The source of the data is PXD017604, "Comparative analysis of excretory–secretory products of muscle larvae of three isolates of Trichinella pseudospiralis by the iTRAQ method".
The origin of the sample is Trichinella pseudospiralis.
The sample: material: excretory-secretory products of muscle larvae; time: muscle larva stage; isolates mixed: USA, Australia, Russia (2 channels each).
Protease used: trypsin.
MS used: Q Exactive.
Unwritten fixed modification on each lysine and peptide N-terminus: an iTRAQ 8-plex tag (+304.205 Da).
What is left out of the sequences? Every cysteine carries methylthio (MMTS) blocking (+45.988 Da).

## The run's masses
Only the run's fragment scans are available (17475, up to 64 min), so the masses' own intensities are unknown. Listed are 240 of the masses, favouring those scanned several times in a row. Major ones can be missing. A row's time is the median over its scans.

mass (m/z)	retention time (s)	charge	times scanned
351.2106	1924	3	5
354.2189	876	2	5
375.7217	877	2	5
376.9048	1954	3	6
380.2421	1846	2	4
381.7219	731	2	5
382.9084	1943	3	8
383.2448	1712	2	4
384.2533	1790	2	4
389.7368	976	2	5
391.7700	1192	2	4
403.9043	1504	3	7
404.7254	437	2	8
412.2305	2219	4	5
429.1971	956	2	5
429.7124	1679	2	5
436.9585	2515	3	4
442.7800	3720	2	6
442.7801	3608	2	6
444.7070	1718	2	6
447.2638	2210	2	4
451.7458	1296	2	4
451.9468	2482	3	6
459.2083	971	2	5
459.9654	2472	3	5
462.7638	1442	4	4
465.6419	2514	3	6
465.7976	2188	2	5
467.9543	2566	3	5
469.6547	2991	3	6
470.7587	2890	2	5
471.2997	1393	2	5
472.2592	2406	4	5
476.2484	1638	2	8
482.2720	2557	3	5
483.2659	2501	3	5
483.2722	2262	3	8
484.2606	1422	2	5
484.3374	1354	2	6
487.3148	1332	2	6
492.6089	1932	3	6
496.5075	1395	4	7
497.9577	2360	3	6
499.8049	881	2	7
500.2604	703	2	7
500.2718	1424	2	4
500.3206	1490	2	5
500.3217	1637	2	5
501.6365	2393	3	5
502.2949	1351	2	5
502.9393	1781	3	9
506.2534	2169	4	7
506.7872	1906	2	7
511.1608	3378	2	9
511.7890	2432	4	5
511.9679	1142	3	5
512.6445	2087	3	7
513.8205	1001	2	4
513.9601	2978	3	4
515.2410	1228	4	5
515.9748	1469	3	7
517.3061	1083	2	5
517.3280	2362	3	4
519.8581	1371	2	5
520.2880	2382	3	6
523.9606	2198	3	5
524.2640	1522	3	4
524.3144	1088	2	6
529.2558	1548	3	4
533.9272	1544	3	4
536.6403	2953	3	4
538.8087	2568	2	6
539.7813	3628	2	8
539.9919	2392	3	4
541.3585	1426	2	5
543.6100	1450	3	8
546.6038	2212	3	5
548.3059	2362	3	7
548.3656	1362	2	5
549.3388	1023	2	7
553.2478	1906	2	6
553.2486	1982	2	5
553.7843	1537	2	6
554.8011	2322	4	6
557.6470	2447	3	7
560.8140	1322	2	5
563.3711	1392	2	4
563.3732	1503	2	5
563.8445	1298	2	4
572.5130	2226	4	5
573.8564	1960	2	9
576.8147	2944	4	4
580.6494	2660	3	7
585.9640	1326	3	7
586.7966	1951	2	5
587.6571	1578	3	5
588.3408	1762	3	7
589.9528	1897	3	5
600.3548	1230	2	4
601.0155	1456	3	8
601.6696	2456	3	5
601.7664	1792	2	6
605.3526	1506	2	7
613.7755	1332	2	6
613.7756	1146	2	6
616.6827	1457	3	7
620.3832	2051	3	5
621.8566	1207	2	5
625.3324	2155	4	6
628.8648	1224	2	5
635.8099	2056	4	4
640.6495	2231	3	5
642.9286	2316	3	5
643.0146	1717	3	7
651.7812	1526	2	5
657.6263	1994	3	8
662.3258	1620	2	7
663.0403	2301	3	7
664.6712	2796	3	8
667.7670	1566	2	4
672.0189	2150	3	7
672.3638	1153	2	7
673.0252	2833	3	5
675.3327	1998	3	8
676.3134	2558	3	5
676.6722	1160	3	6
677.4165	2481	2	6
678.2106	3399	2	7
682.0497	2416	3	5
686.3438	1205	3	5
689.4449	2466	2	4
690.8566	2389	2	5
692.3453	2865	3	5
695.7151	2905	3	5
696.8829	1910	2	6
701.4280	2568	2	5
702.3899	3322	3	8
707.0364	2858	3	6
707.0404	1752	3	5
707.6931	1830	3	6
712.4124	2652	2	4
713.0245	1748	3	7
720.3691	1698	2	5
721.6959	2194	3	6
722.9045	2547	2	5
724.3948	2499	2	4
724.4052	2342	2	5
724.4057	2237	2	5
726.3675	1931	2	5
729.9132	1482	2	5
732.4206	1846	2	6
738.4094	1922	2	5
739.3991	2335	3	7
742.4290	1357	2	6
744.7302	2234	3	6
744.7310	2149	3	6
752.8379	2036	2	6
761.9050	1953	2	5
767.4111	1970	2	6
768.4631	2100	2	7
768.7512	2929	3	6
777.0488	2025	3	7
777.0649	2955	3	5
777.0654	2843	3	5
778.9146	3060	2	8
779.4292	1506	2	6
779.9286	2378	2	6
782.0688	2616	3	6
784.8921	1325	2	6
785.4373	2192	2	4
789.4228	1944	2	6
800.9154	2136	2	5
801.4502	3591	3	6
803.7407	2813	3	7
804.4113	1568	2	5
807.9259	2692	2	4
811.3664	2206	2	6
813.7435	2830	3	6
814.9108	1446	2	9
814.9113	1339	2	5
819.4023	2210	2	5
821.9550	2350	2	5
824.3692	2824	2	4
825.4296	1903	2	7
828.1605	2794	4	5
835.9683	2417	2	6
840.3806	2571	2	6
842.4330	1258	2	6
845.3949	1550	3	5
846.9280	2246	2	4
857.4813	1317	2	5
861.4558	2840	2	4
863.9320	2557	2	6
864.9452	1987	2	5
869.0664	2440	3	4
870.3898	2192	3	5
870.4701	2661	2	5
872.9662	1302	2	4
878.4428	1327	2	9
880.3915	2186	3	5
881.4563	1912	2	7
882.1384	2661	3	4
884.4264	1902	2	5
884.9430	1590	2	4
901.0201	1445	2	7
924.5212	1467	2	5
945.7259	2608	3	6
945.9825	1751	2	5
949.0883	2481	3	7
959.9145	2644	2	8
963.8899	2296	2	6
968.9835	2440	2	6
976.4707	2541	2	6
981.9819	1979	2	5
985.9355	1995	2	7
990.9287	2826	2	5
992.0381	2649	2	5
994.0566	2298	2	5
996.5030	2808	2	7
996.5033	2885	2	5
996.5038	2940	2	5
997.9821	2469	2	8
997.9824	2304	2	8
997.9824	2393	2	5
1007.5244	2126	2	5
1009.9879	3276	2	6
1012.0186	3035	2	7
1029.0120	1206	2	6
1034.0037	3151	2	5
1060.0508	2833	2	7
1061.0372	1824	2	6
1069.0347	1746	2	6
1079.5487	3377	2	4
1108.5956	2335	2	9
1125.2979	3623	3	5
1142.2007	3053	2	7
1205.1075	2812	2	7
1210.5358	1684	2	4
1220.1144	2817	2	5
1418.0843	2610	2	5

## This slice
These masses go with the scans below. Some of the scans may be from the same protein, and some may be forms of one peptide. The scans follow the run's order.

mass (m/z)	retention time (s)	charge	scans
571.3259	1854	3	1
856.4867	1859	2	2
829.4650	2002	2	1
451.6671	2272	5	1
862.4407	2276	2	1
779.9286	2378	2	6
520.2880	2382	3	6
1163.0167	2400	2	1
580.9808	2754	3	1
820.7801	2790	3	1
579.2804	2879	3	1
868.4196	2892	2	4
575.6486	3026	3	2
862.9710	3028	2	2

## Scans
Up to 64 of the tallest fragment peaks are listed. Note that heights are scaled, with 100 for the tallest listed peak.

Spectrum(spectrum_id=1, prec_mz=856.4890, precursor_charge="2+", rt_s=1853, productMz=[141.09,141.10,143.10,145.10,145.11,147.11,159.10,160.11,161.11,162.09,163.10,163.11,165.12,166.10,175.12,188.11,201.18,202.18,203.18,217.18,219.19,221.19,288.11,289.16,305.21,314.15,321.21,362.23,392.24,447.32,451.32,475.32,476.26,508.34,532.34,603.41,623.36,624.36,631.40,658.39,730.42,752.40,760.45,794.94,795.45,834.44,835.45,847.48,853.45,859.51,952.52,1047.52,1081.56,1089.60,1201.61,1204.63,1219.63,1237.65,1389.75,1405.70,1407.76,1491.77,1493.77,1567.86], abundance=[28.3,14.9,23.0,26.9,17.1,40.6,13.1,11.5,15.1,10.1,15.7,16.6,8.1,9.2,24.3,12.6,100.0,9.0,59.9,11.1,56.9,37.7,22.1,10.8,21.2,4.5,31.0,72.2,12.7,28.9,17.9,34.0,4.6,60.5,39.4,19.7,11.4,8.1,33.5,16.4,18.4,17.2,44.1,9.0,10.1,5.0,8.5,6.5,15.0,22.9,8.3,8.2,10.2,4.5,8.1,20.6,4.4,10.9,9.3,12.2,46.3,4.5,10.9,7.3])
Best match: GLGVEVTEDGK
Estimated confidence: almost certain, 99%
Peak assignments:
- intact tag, 305.21
- b1, 362.23
- a2, 447.32
- y1, 451.32
- b2, 475.32
- y2, 508.34
- b3, 532.34
- a4, 603.41
- y3, 623.36
- b4, 631.40
- y4, 752.40
- b5, 760.45
- y5-H2O, 835.45
- prec-H2O(2+), 847.48
- y5, 853.45
- b6, 859.51
- y6, 952.52
- y7, 1081.56
- b8, 1089.60
- b9, 1204.63
- y9-H2O, 1219.63
- y9, 1237.65

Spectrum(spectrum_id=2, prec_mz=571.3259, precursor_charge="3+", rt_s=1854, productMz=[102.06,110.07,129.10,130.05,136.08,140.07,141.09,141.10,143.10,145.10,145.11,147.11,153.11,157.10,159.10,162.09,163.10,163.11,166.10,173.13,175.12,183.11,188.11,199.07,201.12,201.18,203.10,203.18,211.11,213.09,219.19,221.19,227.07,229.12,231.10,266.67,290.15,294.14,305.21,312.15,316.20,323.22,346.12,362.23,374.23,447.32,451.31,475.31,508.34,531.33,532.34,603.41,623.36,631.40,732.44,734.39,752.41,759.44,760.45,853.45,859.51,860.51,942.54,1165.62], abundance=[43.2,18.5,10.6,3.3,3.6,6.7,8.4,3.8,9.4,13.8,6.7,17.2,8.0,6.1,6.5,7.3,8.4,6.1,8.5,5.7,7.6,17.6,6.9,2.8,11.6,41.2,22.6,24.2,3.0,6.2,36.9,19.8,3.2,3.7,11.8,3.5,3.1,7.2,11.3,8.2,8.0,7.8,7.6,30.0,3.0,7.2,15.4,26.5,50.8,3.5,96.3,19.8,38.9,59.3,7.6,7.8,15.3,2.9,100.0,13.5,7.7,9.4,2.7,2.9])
The same neutral mass as scan 1, at another charge and at about the same time. Recurring here: that scan's b4, b5, b6, y1, y2, y3, y4 and y5.
Best match: GLGVEVTEDGK
Estimated confidence: almost certain, 99%
Peak assignments:
- Imm-E, 102.06
- internal GV-CO, 129.10
- internal GV, 157.10
- internal VT-CO, 173.13
- internal VT-H2O, 183.11
- internal VT, 201.12
- internal TE-CO, 203.10
- internal VE-H2O, 211.11
- internal TE-H2O, 213.09
- internal VE, 229.12
- internal TE, 231.10
- intact tag, 305.21
- internal TED, 346.12
- b1, 362.23
- a2, 447.32
- y1, 451.31
- b2, 475.31
- y2, 508.34
- b3, 532.34
- a4, 603.41
- y3, 623.36
- b4, 631.40
- y4-H2O, 734.39
- y4, 752.41
- b5, 760.45
- y5, 853.45
- b6, 859.51
- b7-H2O, 942.54

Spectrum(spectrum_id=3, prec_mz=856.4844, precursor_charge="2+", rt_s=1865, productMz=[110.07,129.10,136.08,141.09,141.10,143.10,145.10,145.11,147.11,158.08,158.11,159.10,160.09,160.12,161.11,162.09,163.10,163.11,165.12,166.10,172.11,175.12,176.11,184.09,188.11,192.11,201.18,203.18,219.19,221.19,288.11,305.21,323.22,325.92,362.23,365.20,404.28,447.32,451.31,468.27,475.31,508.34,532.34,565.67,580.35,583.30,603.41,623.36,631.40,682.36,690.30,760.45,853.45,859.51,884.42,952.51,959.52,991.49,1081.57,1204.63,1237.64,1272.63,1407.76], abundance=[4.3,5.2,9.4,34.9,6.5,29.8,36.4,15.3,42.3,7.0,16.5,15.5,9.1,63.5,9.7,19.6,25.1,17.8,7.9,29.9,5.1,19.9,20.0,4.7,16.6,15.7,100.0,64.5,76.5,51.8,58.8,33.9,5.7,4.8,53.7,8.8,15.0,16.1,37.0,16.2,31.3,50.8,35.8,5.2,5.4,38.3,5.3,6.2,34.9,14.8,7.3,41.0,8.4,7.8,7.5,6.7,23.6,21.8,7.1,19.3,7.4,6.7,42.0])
Same neutral mass as scan 2, in a different charge state and at about the same time. The peaks in common include scan 2's b3, b4, b5, b6, y1, y2, y3 and y5.
Best match: GLGVEVTEDGK
Estimated confidence: almost certain, 99%
Peak assignments:
- b1, 362.23
- a2, 447.32
- y1, 451.31
- b2, 475.31
- y2, 508.34
- b3, 532.34
- a4, 603.41
- y3, 623.36
- b4, 631.40
- b5, 760.45
- y5, 853.45
- b6, 859.51
- y6, 952.51
- y7, 1081.57
- b9, 1204.63
- y9, 1237.64

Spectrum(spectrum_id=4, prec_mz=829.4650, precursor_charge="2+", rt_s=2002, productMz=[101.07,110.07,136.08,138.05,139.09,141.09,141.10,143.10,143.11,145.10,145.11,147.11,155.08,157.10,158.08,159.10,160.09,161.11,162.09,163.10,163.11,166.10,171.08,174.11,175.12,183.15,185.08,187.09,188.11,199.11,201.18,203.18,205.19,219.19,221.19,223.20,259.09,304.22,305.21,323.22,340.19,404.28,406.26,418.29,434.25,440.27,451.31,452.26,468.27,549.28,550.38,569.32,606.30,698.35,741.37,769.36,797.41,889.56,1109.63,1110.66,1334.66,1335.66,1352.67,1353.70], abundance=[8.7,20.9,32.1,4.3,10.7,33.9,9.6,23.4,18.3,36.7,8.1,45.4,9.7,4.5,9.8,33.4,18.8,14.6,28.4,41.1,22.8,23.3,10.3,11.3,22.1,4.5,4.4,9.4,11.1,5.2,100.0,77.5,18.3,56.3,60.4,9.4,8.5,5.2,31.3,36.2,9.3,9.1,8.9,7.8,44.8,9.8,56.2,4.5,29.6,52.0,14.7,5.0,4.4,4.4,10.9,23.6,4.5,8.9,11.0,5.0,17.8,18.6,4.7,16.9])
Best match: EN(+0.98)GYPLEVK
Estimated confidence: almost certain, 98%
Peak assignments:
- Imm-Y, 136.08
- a1, 406.26
- b1, 434.25
- y1, 451.31
- b2, 549.28
- y2, 550.38
- b3, 606.30
- a4, 741.37
- b4, 769.36
- y5, 889.56
- y7, 1109.63

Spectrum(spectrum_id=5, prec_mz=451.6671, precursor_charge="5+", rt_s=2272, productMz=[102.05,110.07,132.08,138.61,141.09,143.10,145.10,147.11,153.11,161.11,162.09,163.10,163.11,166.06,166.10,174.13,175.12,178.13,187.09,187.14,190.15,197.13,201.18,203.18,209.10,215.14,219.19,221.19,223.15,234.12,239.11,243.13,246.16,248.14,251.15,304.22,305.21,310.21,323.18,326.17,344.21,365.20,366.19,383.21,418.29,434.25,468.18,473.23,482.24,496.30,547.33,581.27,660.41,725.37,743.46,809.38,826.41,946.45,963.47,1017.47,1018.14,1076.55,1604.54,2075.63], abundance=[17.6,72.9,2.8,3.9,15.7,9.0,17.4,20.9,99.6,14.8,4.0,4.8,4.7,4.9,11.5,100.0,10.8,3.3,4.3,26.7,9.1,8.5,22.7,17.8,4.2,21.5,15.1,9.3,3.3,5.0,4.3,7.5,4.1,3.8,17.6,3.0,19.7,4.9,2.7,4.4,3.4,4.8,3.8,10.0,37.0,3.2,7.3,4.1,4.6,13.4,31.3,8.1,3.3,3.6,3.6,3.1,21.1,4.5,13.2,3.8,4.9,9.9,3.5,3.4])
Best match: unknown

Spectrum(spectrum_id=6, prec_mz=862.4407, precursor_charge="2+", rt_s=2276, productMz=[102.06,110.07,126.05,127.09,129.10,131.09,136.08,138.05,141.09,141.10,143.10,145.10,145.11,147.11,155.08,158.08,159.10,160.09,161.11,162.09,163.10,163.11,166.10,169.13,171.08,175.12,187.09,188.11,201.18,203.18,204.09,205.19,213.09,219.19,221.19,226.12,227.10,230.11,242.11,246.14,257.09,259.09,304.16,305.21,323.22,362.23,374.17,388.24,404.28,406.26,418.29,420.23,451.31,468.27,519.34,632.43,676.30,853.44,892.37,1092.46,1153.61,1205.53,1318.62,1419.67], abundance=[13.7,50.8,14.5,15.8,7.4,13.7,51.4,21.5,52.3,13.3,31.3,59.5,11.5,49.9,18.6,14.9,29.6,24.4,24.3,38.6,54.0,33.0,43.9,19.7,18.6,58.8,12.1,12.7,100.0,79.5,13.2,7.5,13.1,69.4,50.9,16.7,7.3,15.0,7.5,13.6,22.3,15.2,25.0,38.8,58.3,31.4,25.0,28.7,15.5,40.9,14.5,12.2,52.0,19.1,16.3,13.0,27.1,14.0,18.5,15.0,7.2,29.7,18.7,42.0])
Best match: TILAESQ(+0.98)GWEER
Estimated confidence: almost certain, 98%
Peak assignments:
- Imm-E, 102.06
- y1, 175.12
- y2, 304.16
- b1, 406.26
- b2, 519.34
- b3, 632.43
- y5, 676.30
- prec-H2O(2+), 853.44
- y7, 892.37
- y9, 1092.46
- y10, 1205.53
- y11, 1318.62

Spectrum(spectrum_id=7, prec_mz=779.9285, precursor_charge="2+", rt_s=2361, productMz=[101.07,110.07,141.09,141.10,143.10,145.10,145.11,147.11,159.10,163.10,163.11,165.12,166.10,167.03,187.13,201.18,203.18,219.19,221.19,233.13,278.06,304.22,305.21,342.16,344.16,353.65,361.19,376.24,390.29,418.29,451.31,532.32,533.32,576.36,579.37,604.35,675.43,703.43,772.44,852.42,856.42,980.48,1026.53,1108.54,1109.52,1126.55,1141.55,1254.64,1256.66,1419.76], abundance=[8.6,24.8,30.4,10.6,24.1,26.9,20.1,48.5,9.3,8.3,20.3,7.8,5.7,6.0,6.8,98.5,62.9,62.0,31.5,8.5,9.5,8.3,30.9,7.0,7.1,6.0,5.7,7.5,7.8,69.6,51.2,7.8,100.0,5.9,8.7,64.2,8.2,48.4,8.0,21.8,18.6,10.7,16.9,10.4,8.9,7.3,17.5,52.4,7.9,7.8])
Best match: LDAVCQQK
Estimated confidence: almost certain, 99%
Peak assignments:
- Imm-Q, 101.07
- a1, 390.29
- b1, 418.29
- y1, 451.31
- b2, 533.32
- a3, 576.36
- y2, 579.37
- b3, 604.35
- a4, 675.43
- b4, 703.43
- b5, 852.42
- y4, 856.42
- b6, 980.48
- y6, 1026.53
- b7, 1108.54
- y7, 1141.55

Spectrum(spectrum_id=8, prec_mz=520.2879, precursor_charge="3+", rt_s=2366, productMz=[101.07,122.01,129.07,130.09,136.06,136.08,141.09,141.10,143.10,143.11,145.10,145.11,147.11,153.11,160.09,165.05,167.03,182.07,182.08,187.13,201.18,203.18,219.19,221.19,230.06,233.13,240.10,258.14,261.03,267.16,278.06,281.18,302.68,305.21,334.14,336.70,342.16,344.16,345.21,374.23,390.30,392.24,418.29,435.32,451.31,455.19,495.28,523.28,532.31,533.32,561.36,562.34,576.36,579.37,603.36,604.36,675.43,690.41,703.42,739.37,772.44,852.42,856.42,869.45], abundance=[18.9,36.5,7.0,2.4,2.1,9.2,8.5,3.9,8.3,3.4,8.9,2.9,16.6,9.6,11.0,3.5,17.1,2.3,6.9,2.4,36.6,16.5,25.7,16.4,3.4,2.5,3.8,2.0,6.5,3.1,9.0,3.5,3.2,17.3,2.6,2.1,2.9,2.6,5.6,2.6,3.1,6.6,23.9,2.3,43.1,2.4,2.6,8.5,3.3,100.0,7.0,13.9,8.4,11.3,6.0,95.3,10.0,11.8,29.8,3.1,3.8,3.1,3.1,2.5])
The same neutral mass as scan 7, in a different charge state and at about the same time. The peaks in common include that scan's b1, b2, b3, b4, b5, y1, y2 and y4.
Best match: LDAVCQQK
Estimated confidence: almost certain, 99%
Peak assignments:
- Imm-Q, 101.07
- internal CQ, 278.06
- intact tag, 305.21
- a1, 390.30
- b1, 418.29
- y1, 451.31
- b2, 533.32
- y2-NH3, 562.34
- a3, 576.36
- y2, 579.37
- b3, 604.36
- a4, 675.43
- y3-NH3, 690.41
- b4, 703.42
- b5, 852.42
- y4, 856.42

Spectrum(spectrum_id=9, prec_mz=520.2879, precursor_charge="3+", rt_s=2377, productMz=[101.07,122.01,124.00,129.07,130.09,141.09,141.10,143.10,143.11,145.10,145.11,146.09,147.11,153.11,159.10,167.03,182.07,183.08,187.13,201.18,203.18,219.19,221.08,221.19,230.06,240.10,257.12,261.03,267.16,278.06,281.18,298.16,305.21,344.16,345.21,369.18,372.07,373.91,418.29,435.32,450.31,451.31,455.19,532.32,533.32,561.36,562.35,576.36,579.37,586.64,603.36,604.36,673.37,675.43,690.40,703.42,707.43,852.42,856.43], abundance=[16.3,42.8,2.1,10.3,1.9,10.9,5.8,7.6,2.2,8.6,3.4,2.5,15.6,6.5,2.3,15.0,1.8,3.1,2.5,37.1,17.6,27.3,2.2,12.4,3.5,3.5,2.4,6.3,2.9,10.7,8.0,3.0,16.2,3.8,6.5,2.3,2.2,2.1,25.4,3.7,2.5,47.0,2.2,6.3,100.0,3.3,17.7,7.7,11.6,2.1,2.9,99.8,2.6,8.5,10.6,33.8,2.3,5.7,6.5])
The same precursor as scan 8 and at about the same time. Recurring here: that scan's b1, b2, b3, b4, b5, y1, y2 and y4.
Best match: LDAVCQQK
Estimated confidence: almost certain, 99%
Peak assignments:
- Imm-Q, 101.07
- internal QQ, 257.12
- internal CQ, 278.06
- intact tag, 305.21
- b1, 418.29
- y1, 451.31
- b2, 533.32
- y2-NH3, 562.35
- a3, 576.36
- y2, 579.37
- b3, 604.36
- a4, 675.43
- y3-NH3, 690.40
- b4, 703.42
- y3, 707.43
- b5, 852.42
- y4, 856.43

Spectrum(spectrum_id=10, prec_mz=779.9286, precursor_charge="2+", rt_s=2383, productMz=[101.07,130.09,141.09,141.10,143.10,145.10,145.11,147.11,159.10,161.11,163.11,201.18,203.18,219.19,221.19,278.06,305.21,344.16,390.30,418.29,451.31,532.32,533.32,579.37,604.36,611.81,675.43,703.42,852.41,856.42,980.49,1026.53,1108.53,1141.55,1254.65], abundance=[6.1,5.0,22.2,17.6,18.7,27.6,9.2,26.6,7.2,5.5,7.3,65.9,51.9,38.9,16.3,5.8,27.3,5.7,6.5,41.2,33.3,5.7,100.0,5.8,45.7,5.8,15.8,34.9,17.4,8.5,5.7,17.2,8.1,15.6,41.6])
Same precursor as scan 7 and at about the same time. Recurring here: scan 7's b5, b6, b7, y1, y2, y4, y6 and y7.
Best match: LDAVCQQK
Estimated confidence: almost certain, 99%
Peak assignments:
- internal CQ, 278.06
- intact tag, 305.21
- a1, 390.30
- b1, 418.29
- y1, 451.31
- b2, 533.32
- y2, 579.37
- b3, 604.36
- a4, 675.43
- b4, 703.42
- b5, 852.41
- y4, 856.42
- b6, 980.49
- y6, 1026.53
- b7, 1108.53
- y7, 1141.55

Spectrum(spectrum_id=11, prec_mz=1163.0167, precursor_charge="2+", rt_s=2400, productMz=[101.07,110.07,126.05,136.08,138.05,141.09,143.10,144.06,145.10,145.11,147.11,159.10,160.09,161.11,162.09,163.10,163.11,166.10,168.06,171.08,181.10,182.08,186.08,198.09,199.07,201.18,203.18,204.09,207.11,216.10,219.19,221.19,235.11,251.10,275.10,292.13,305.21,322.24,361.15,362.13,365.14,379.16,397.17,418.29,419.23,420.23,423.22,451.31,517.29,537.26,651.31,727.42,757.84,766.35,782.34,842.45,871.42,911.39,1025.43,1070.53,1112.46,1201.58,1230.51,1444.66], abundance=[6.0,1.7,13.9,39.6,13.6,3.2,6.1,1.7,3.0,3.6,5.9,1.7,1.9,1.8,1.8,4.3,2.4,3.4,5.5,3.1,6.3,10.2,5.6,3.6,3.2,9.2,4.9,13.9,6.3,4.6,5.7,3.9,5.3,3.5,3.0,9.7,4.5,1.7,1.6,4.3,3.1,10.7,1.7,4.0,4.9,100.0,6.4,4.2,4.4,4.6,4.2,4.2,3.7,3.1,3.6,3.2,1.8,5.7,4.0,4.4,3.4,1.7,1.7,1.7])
Best match: DPPIDNNMENSYAYQSY
Estimated confidence: almost certain, 99%
Peak assignments:
- Imm-Q, 101.07
- Imm-Y, 136.08
- y1, 182.08
- internal QS-H2O, 198.09
- internal YA-CO, 207.11
- internal QS, 216.10
- internal YA, 235.11
- y2-H2O, 251.10
- internal YQ, 292.13
- intact tag, 305.21
- internal NSY, 365.14
- y3-H2O, 379.16
- y3, 397.17
- b1, 420.23
- internal PPID, 423.22
- b2, 517.29
- internal PPIDN, 537.26
- internal PPIDNN, 651.31
- b4, 727.42
- b5, 842.45
- b7, 1070.53
- b8, 1201.58
- b10, 1444.66

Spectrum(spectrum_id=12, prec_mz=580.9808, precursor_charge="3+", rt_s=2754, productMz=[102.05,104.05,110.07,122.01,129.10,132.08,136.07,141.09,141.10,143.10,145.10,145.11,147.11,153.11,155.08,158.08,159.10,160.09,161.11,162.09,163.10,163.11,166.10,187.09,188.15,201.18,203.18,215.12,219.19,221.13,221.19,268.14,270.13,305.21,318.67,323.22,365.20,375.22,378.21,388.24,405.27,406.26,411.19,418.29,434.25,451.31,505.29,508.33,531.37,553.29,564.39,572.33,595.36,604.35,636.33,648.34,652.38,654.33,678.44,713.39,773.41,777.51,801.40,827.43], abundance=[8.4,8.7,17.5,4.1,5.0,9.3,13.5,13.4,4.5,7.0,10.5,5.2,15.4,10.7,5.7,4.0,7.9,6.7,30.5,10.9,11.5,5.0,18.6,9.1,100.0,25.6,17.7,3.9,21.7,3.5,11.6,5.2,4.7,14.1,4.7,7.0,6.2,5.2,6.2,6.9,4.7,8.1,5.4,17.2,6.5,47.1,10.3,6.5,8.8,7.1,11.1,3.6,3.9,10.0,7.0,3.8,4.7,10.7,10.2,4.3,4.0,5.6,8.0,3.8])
Best match: TM(+15.99)TFINCIK
Estimated confidence: almost certain, 99%
Peak assignments:
- Imm-M, 104.05
- b1, 406.26
- y1, 451.31
- b2, 553.29
- y2, 564.39
- b3-H2O, 636.33
- b3, 654.33
- y3, 713.39
- a4, 773.41
- b4, 801.40
- y4, 827.43

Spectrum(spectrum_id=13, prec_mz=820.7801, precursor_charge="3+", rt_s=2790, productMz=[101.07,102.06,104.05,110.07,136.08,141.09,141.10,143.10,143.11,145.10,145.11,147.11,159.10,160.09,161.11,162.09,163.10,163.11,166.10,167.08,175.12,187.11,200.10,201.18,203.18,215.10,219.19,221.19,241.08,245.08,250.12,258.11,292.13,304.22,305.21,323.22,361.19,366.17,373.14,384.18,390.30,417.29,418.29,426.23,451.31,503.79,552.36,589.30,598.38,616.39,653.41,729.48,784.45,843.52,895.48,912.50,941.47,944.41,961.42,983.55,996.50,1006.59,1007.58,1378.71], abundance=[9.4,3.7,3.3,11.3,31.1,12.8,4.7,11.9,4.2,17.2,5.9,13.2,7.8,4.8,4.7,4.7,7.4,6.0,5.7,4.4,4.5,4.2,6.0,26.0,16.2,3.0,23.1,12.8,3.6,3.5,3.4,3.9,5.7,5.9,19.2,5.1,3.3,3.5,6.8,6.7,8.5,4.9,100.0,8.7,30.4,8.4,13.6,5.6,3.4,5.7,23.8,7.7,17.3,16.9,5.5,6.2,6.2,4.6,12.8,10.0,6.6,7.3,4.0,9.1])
Best match: LPTLNYQEDVAQMTTK
Estimated confidence: almost certain, 99%
Peak assignments:
- Imm-Q, 101.07
- Imm-E, 102.06
- Imm-M, 104.05
- Imm-Y, 136.08
- internal DV-CO, 187.11
- internal AQ, 200.10
- internal DV, 215.10
- internal ED, 245.08
- internal QE, 258.11
- internal YQ, 292.13
- internal QED, 373.14
- a1, 390.30
- b1, 418.29
- internal PTLN, 426.23
- y1, 451.31
- y2, 552.36
- internal PTLNY, 589.30
- b3-H2O, 598.38
- b3, 616.39
- y3, 653.41
- b4, 729.48
- y4, 784.45
- b5, 843.52
- y5-NH3, 895.48
- y5, 912.50
- y6, 983.55
- b6, 1006.59
- b9, 1378.71

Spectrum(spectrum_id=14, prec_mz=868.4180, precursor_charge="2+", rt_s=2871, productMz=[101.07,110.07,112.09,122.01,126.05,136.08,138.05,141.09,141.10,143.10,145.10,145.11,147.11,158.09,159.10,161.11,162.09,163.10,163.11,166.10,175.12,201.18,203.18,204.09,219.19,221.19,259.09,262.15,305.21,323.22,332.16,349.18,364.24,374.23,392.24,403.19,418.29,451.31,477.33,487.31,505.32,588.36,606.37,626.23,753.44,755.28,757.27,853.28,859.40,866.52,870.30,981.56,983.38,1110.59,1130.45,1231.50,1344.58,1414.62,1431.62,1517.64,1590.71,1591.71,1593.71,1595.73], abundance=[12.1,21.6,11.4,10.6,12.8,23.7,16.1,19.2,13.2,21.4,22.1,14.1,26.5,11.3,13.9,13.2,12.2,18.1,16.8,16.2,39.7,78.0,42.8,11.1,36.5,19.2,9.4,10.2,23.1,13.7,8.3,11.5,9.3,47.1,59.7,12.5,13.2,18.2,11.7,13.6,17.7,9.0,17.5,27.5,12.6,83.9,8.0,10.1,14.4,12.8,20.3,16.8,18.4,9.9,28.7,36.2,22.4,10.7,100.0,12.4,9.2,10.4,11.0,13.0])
Best match: SLTFLDECQSSR
Estimated confidence: almost certain, 99%
Peak assignments:
- Imm-Q, 101.07
- Imm-R-NH3, 112.09
- y1-NH3, 158.09
- y1, 175.12
- y2, 262.15
- y3-NH3, 332.16
- y3, 349.18
- a1, 364.24
- b1, 392.24
- a2, 477.33
- b2-H2O, 487.31
- b2, 505.32
- b3-H2O, 588.36
- b3, 606.37
- y5, 626.23
- b4, 753.44
- y6, 755.28
- y7-NH3, 853.28
- prec-H2O(2+), 859.40
- b5, 866.52
- y7, 870.30
- b6, 981.56
- y8, 983.38
- b7, 1110.59
- y9, 1130.45
- y10, 1231.50
- y11, 1344.58

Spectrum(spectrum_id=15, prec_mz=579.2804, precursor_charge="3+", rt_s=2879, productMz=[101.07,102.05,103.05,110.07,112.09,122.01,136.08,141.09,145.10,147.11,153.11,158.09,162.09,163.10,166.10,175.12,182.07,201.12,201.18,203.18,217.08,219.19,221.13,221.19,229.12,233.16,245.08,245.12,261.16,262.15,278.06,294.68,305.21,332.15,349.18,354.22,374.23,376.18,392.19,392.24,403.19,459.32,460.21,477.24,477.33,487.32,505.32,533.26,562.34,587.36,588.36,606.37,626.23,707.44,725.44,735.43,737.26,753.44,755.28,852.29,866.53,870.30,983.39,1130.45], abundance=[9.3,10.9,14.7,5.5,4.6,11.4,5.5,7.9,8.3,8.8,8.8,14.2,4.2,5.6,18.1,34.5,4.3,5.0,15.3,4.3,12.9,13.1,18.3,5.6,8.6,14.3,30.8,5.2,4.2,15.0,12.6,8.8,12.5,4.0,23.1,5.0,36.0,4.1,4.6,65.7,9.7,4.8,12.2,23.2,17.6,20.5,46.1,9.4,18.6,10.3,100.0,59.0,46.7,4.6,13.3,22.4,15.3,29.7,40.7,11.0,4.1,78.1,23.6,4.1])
Same neutral mass as scan 14, in a different charge state and at about the same time. Shared peaks include that scan's y1, y2, y3, y5, y6, y7, y8 and y9.
Best match: SLTFLDECQSSR
Estimated confidence: almost certain, 99%
Peak assignments:
- Imm-Q, 101.07
- Imm-E, 102.05
- Imm-R-NH3, 112.09
- y1-NH3, 158.09
- y1, 175.12
- internal LD-CO, 201.12
- internal DE-CO, 217.08
- internal LD, 229.12
- internal FL-CO, 233.16
- internal DE, 245.08
- y2-NH3, 245.12
- internal FL, 261.16
- y2, 262.15
- internal CQ, 278.06
- intact tag, 305.21
- y3-NH3, 332.15
- y3, 349.18
- internal FLD, 376.18
- b1, 392.24
- y4-NH3, 460.21
- y4, 477.24
- a2, 477.33
- b2-H2O, 487.32
- b2, 505.32
- b3-H2O, 588.36
- b3, 606.37
- y5, 626.23
- a4, 725.44
- b4-H2O, 735.43
- y6-H2O, 737.26
- b4, 753.44
- y6, 755.28
- y7-H2O, 852.29
- b5, 866.53
- y7, 870.30
- y8, 983.39
- y9, 1130.45

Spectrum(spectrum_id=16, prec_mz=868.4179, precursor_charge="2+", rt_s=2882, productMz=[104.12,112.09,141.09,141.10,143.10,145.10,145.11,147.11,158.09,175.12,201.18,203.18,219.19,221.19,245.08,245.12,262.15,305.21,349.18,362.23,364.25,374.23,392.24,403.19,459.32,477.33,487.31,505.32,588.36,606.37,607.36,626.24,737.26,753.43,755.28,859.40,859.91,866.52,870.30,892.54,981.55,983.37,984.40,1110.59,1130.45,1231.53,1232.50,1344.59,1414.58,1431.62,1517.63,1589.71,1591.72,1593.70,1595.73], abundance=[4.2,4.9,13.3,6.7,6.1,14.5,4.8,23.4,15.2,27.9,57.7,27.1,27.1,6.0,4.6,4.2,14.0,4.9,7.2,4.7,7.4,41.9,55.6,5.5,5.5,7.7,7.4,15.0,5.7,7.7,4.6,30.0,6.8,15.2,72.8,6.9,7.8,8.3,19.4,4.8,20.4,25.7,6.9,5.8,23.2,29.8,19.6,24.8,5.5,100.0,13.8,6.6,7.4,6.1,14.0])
The same precursor as scan 14 and at about the same time. Shared peaks include that scan's y2, y3, y5, y6, y7, y8, y9 and y11.
Best match: SLTFLDECQSSR
Estimated confidence: almost certain, 99%
Peak assignments:
- Imm-R-NH3, 112.09
- y1-NH3, 158.09
- y1, 175.12
- internal DE, 245.08
- y2-NH3, 245.12
- y2, 262.15
- intact tag, 305.21
- y3, 349.18
- a1, 364.25
- b1, 392.24
- a2, 477.33
- b2-H2O, 487.31
- b2, 505.32
- b3-H2O, 588.36
- b3, 606.37
- y5, 626.24
- y6-H2O, 737.26
- b4, 753.43
- y6, 755.28
- prec-H2O(2+), 859.40
- prec-NH3(2+), 859.91
- b5, 866.52
- y7, 870.30
- b6, 981.55
- y8, 983.37
- b7, 1110.59
- y9, 1130.45
- y11, 1344.59

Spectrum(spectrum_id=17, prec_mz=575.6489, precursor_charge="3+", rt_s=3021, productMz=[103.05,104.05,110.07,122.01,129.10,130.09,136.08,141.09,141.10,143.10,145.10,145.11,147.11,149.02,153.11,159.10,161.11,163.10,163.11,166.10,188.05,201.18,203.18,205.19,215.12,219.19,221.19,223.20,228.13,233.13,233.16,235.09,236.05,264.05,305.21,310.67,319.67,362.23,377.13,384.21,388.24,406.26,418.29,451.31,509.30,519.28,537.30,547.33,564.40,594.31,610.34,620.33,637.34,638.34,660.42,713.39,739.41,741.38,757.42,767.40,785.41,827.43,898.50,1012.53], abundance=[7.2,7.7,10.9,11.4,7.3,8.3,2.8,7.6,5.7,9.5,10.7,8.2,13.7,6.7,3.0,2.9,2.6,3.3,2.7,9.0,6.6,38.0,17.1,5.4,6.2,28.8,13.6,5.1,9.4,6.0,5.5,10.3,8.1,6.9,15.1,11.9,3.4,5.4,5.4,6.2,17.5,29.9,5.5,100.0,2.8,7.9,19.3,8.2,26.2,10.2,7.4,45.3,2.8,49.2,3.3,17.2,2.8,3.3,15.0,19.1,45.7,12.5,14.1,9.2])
Relative to scan 12, the neutral mass is about 16.00 Da lighter. Recurring here: scan 12's b1, y1, y2, y3 and y4. Moved by the same mass: that scan's b2 to 537.30, b3 to 638.34, b4 to 785.41.
Best match: TMTFINCIK
Estimated confidence: almost certain, 99%
Peak assignments:
- Imm-M, 104.05
- internal IN, 228.13
- internal NC-CO, 236.05
- internal NC, 264.05
- intact tag, 305.21
- internal INC, 377.13
- b1, 406.26
- y1, 451.31
- a2, 509.30
- b2-H2O, 519.28
- b2, 537.30
- y2, 564.40
- a3, 610.34
- b3-H2O, 620.33
- b3, 638.34
- y3, 713.39
- a4, 757.42
- b4-H2O, 767.40
- b4, 785.41
- y4, 827.43
- b5, 898.50
- b6, 1012.53

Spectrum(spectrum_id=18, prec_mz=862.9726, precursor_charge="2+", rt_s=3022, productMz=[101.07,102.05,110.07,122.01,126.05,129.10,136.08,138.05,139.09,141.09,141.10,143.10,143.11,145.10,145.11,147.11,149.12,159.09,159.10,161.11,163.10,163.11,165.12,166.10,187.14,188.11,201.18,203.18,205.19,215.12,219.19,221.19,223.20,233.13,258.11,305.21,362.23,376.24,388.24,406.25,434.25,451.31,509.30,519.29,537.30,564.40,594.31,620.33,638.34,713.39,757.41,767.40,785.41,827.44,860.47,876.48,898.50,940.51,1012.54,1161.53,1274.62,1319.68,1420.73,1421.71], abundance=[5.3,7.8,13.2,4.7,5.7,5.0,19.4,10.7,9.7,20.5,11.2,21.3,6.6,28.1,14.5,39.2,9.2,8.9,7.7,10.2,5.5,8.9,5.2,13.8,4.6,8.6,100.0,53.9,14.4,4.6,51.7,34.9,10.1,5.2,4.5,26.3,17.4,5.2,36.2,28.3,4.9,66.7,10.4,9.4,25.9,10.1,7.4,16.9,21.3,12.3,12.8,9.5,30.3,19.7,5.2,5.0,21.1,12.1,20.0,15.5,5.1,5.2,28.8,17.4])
The same neutral mass as scan 17, in a different charge state and at about the same time. Recurring here: that scan's b3, b4, b5, b6, y1, y2, y3 and y4.
Best match: TMTFINCIK
Estimated confidence: almost certain, 99%
Peak assignments:
- intact tag, 305.21
- b1, 406.25
- y1, 451.31
- a2, 509.30
- b2-H2O, 519.29
- b2, 537.30
- y2, 564.40
- b3-H2O, 620.33
- b3, 638.34
- y3, 713.39
- a4, 757.41
- b4-H2O, 767.40
- b4, 785.41
- y4, 827.44
- b5, 898.50
- y5, 940.51
- b6, 1012.54
- b7, 1161.53
- b8, 1274.62
- y8, 1319.68

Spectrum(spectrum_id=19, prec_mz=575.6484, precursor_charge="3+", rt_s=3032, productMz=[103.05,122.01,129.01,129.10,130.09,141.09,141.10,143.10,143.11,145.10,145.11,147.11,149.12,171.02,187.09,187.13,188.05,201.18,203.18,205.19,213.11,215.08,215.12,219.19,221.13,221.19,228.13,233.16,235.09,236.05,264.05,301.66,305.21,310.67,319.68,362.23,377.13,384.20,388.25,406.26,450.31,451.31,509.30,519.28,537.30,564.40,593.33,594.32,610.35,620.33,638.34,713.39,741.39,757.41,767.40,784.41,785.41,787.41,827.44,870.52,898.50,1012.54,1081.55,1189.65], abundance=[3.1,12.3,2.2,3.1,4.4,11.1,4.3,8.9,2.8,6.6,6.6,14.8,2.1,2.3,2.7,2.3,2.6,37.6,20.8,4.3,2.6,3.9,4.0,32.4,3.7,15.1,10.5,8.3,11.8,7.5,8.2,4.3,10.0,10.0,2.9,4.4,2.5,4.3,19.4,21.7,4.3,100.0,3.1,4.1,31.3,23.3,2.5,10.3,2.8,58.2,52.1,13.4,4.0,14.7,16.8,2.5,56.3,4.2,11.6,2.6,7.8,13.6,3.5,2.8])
Same precursor as scan 17 and at about the same time. Shared peaks include that scan's b3, b4, b5, b6, y1, y2, y3 and y4.
Best match: TMTFINCIK
Estimated confidence: almost certain, 99%
Peak assignments:
- internal IN, 228.13
- internal NC-CO, 236.05
- internal NC, 264.05
- intact tag, 305.21
- internal INC, 377.13
- b1, 406.26
- y1, 451.31
- a2, 509.30
- b2-H2O, 519.28
- b2, 537.30
- y2, 564.40
- a3, 610.35
- b3-H2O, 620.33
- b3, 638.34
- y3, 713.39
- a4, 757.41
- b4-H2O, 767.40
- b4, 785.41
- y4, 827.44
- b5, 898.50
- b6, 1012.54

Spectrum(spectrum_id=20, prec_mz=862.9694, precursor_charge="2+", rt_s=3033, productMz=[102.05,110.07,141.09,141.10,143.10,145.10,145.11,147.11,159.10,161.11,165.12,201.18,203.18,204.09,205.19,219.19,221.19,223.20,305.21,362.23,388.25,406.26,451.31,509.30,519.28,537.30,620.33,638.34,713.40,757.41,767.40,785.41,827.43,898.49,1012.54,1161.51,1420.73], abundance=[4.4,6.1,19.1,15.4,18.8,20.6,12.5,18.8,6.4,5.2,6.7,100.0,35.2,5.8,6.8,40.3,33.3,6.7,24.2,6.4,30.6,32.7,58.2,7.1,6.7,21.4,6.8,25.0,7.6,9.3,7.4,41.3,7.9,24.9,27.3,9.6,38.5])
The same neutral mass as scan 17, at another charge and at about the same time. Recurring here: that scan's b2, b3, b4, b5, b6, y1, y3 and y4.
Best match: TMTFINCIK
Estimated confidence: almost certain, 99%
Peak assignments:
- intact tag, 305.21
- b1, 406.26
- y1, 451.31
- a2, 509.30
- b2-H2O, 519.28
- b2, 537.30
- b3-H2O, 620.33
- b3, 638.34
- y3, 713.40
- b4-H2O, 767.40
- b4, 785.41
- y4, 827.43
- b5, 898.49
- b6, 1012.54

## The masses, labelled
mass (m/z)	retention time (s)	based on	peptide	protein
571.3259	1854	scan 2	GLGVEVTEDGK	Uncharacterized protein (A0A0V0Y9Z0)
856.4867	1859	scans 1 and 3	GLGVEVTEDGK	Uncharacterized protein (A0A0V0Y9Z0)
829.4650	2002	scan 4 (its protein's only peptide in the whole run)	EN(+0.98)GYPLEVK	aco-2 (rests on one peptide)
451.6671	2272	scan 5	unassigned	-
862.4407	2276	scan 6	TILAESQ(+0.98)GWEER	DUF19 domain-containing protein (A0A0V1E880)
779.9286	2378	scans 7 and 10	LDAVCQQK	DUF19 domain-containing protein (A0A0V1E880)
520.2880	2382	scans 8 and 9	LDAVCQQK	DUF19 domain-containing protein (A0A0V1E880)
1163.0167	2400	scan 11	DPPIDNNMENSYAYQSY	DUF19 domain-containing protein (A0A0V1E880)
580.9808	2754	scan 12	TM(+15.99)TFINCIK	DUF19 domain-containing protein (A0A0V1E880)
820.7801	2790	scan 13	LPTLNYQEDVAQMTTK	DUF19 domain-containing protein (A0A0V1E880)
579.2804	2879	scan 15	SLTFLDECQSSR	Uncharacterized protein (A0A0V0Y9Z0)
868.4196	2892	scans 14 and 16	SLTFLDECQSSR	Uncharacterized protein (A0A0V0Y9Z0)
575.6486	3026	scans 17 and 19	TMTFINCIK	DUF19 domain-containing protein (A0A0V1E880)
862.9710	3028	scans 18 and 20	TMTFINCIK	DUF19 domain-containing protein (A0A0V1E880)

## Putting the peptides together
- Scans 1, 2, 3, 14, 15 and 16: 2 peptides of Uncharacterized protein (T4E_3087, A0A0V0Y9Z0). These scans cover residues 93-104 and 118-128 of its 189 residues.
- Scans 6, 7, 8, 9, 10, 11, 12, 13, 17, 18, 19 and 20: 5 peptides of DUF19 domain-containing protein (T4A_9966, A0A0V1E880). These scans cover residues 56-67, 82-97, 102-110, 139-155 and 212-219 of its 283 residues.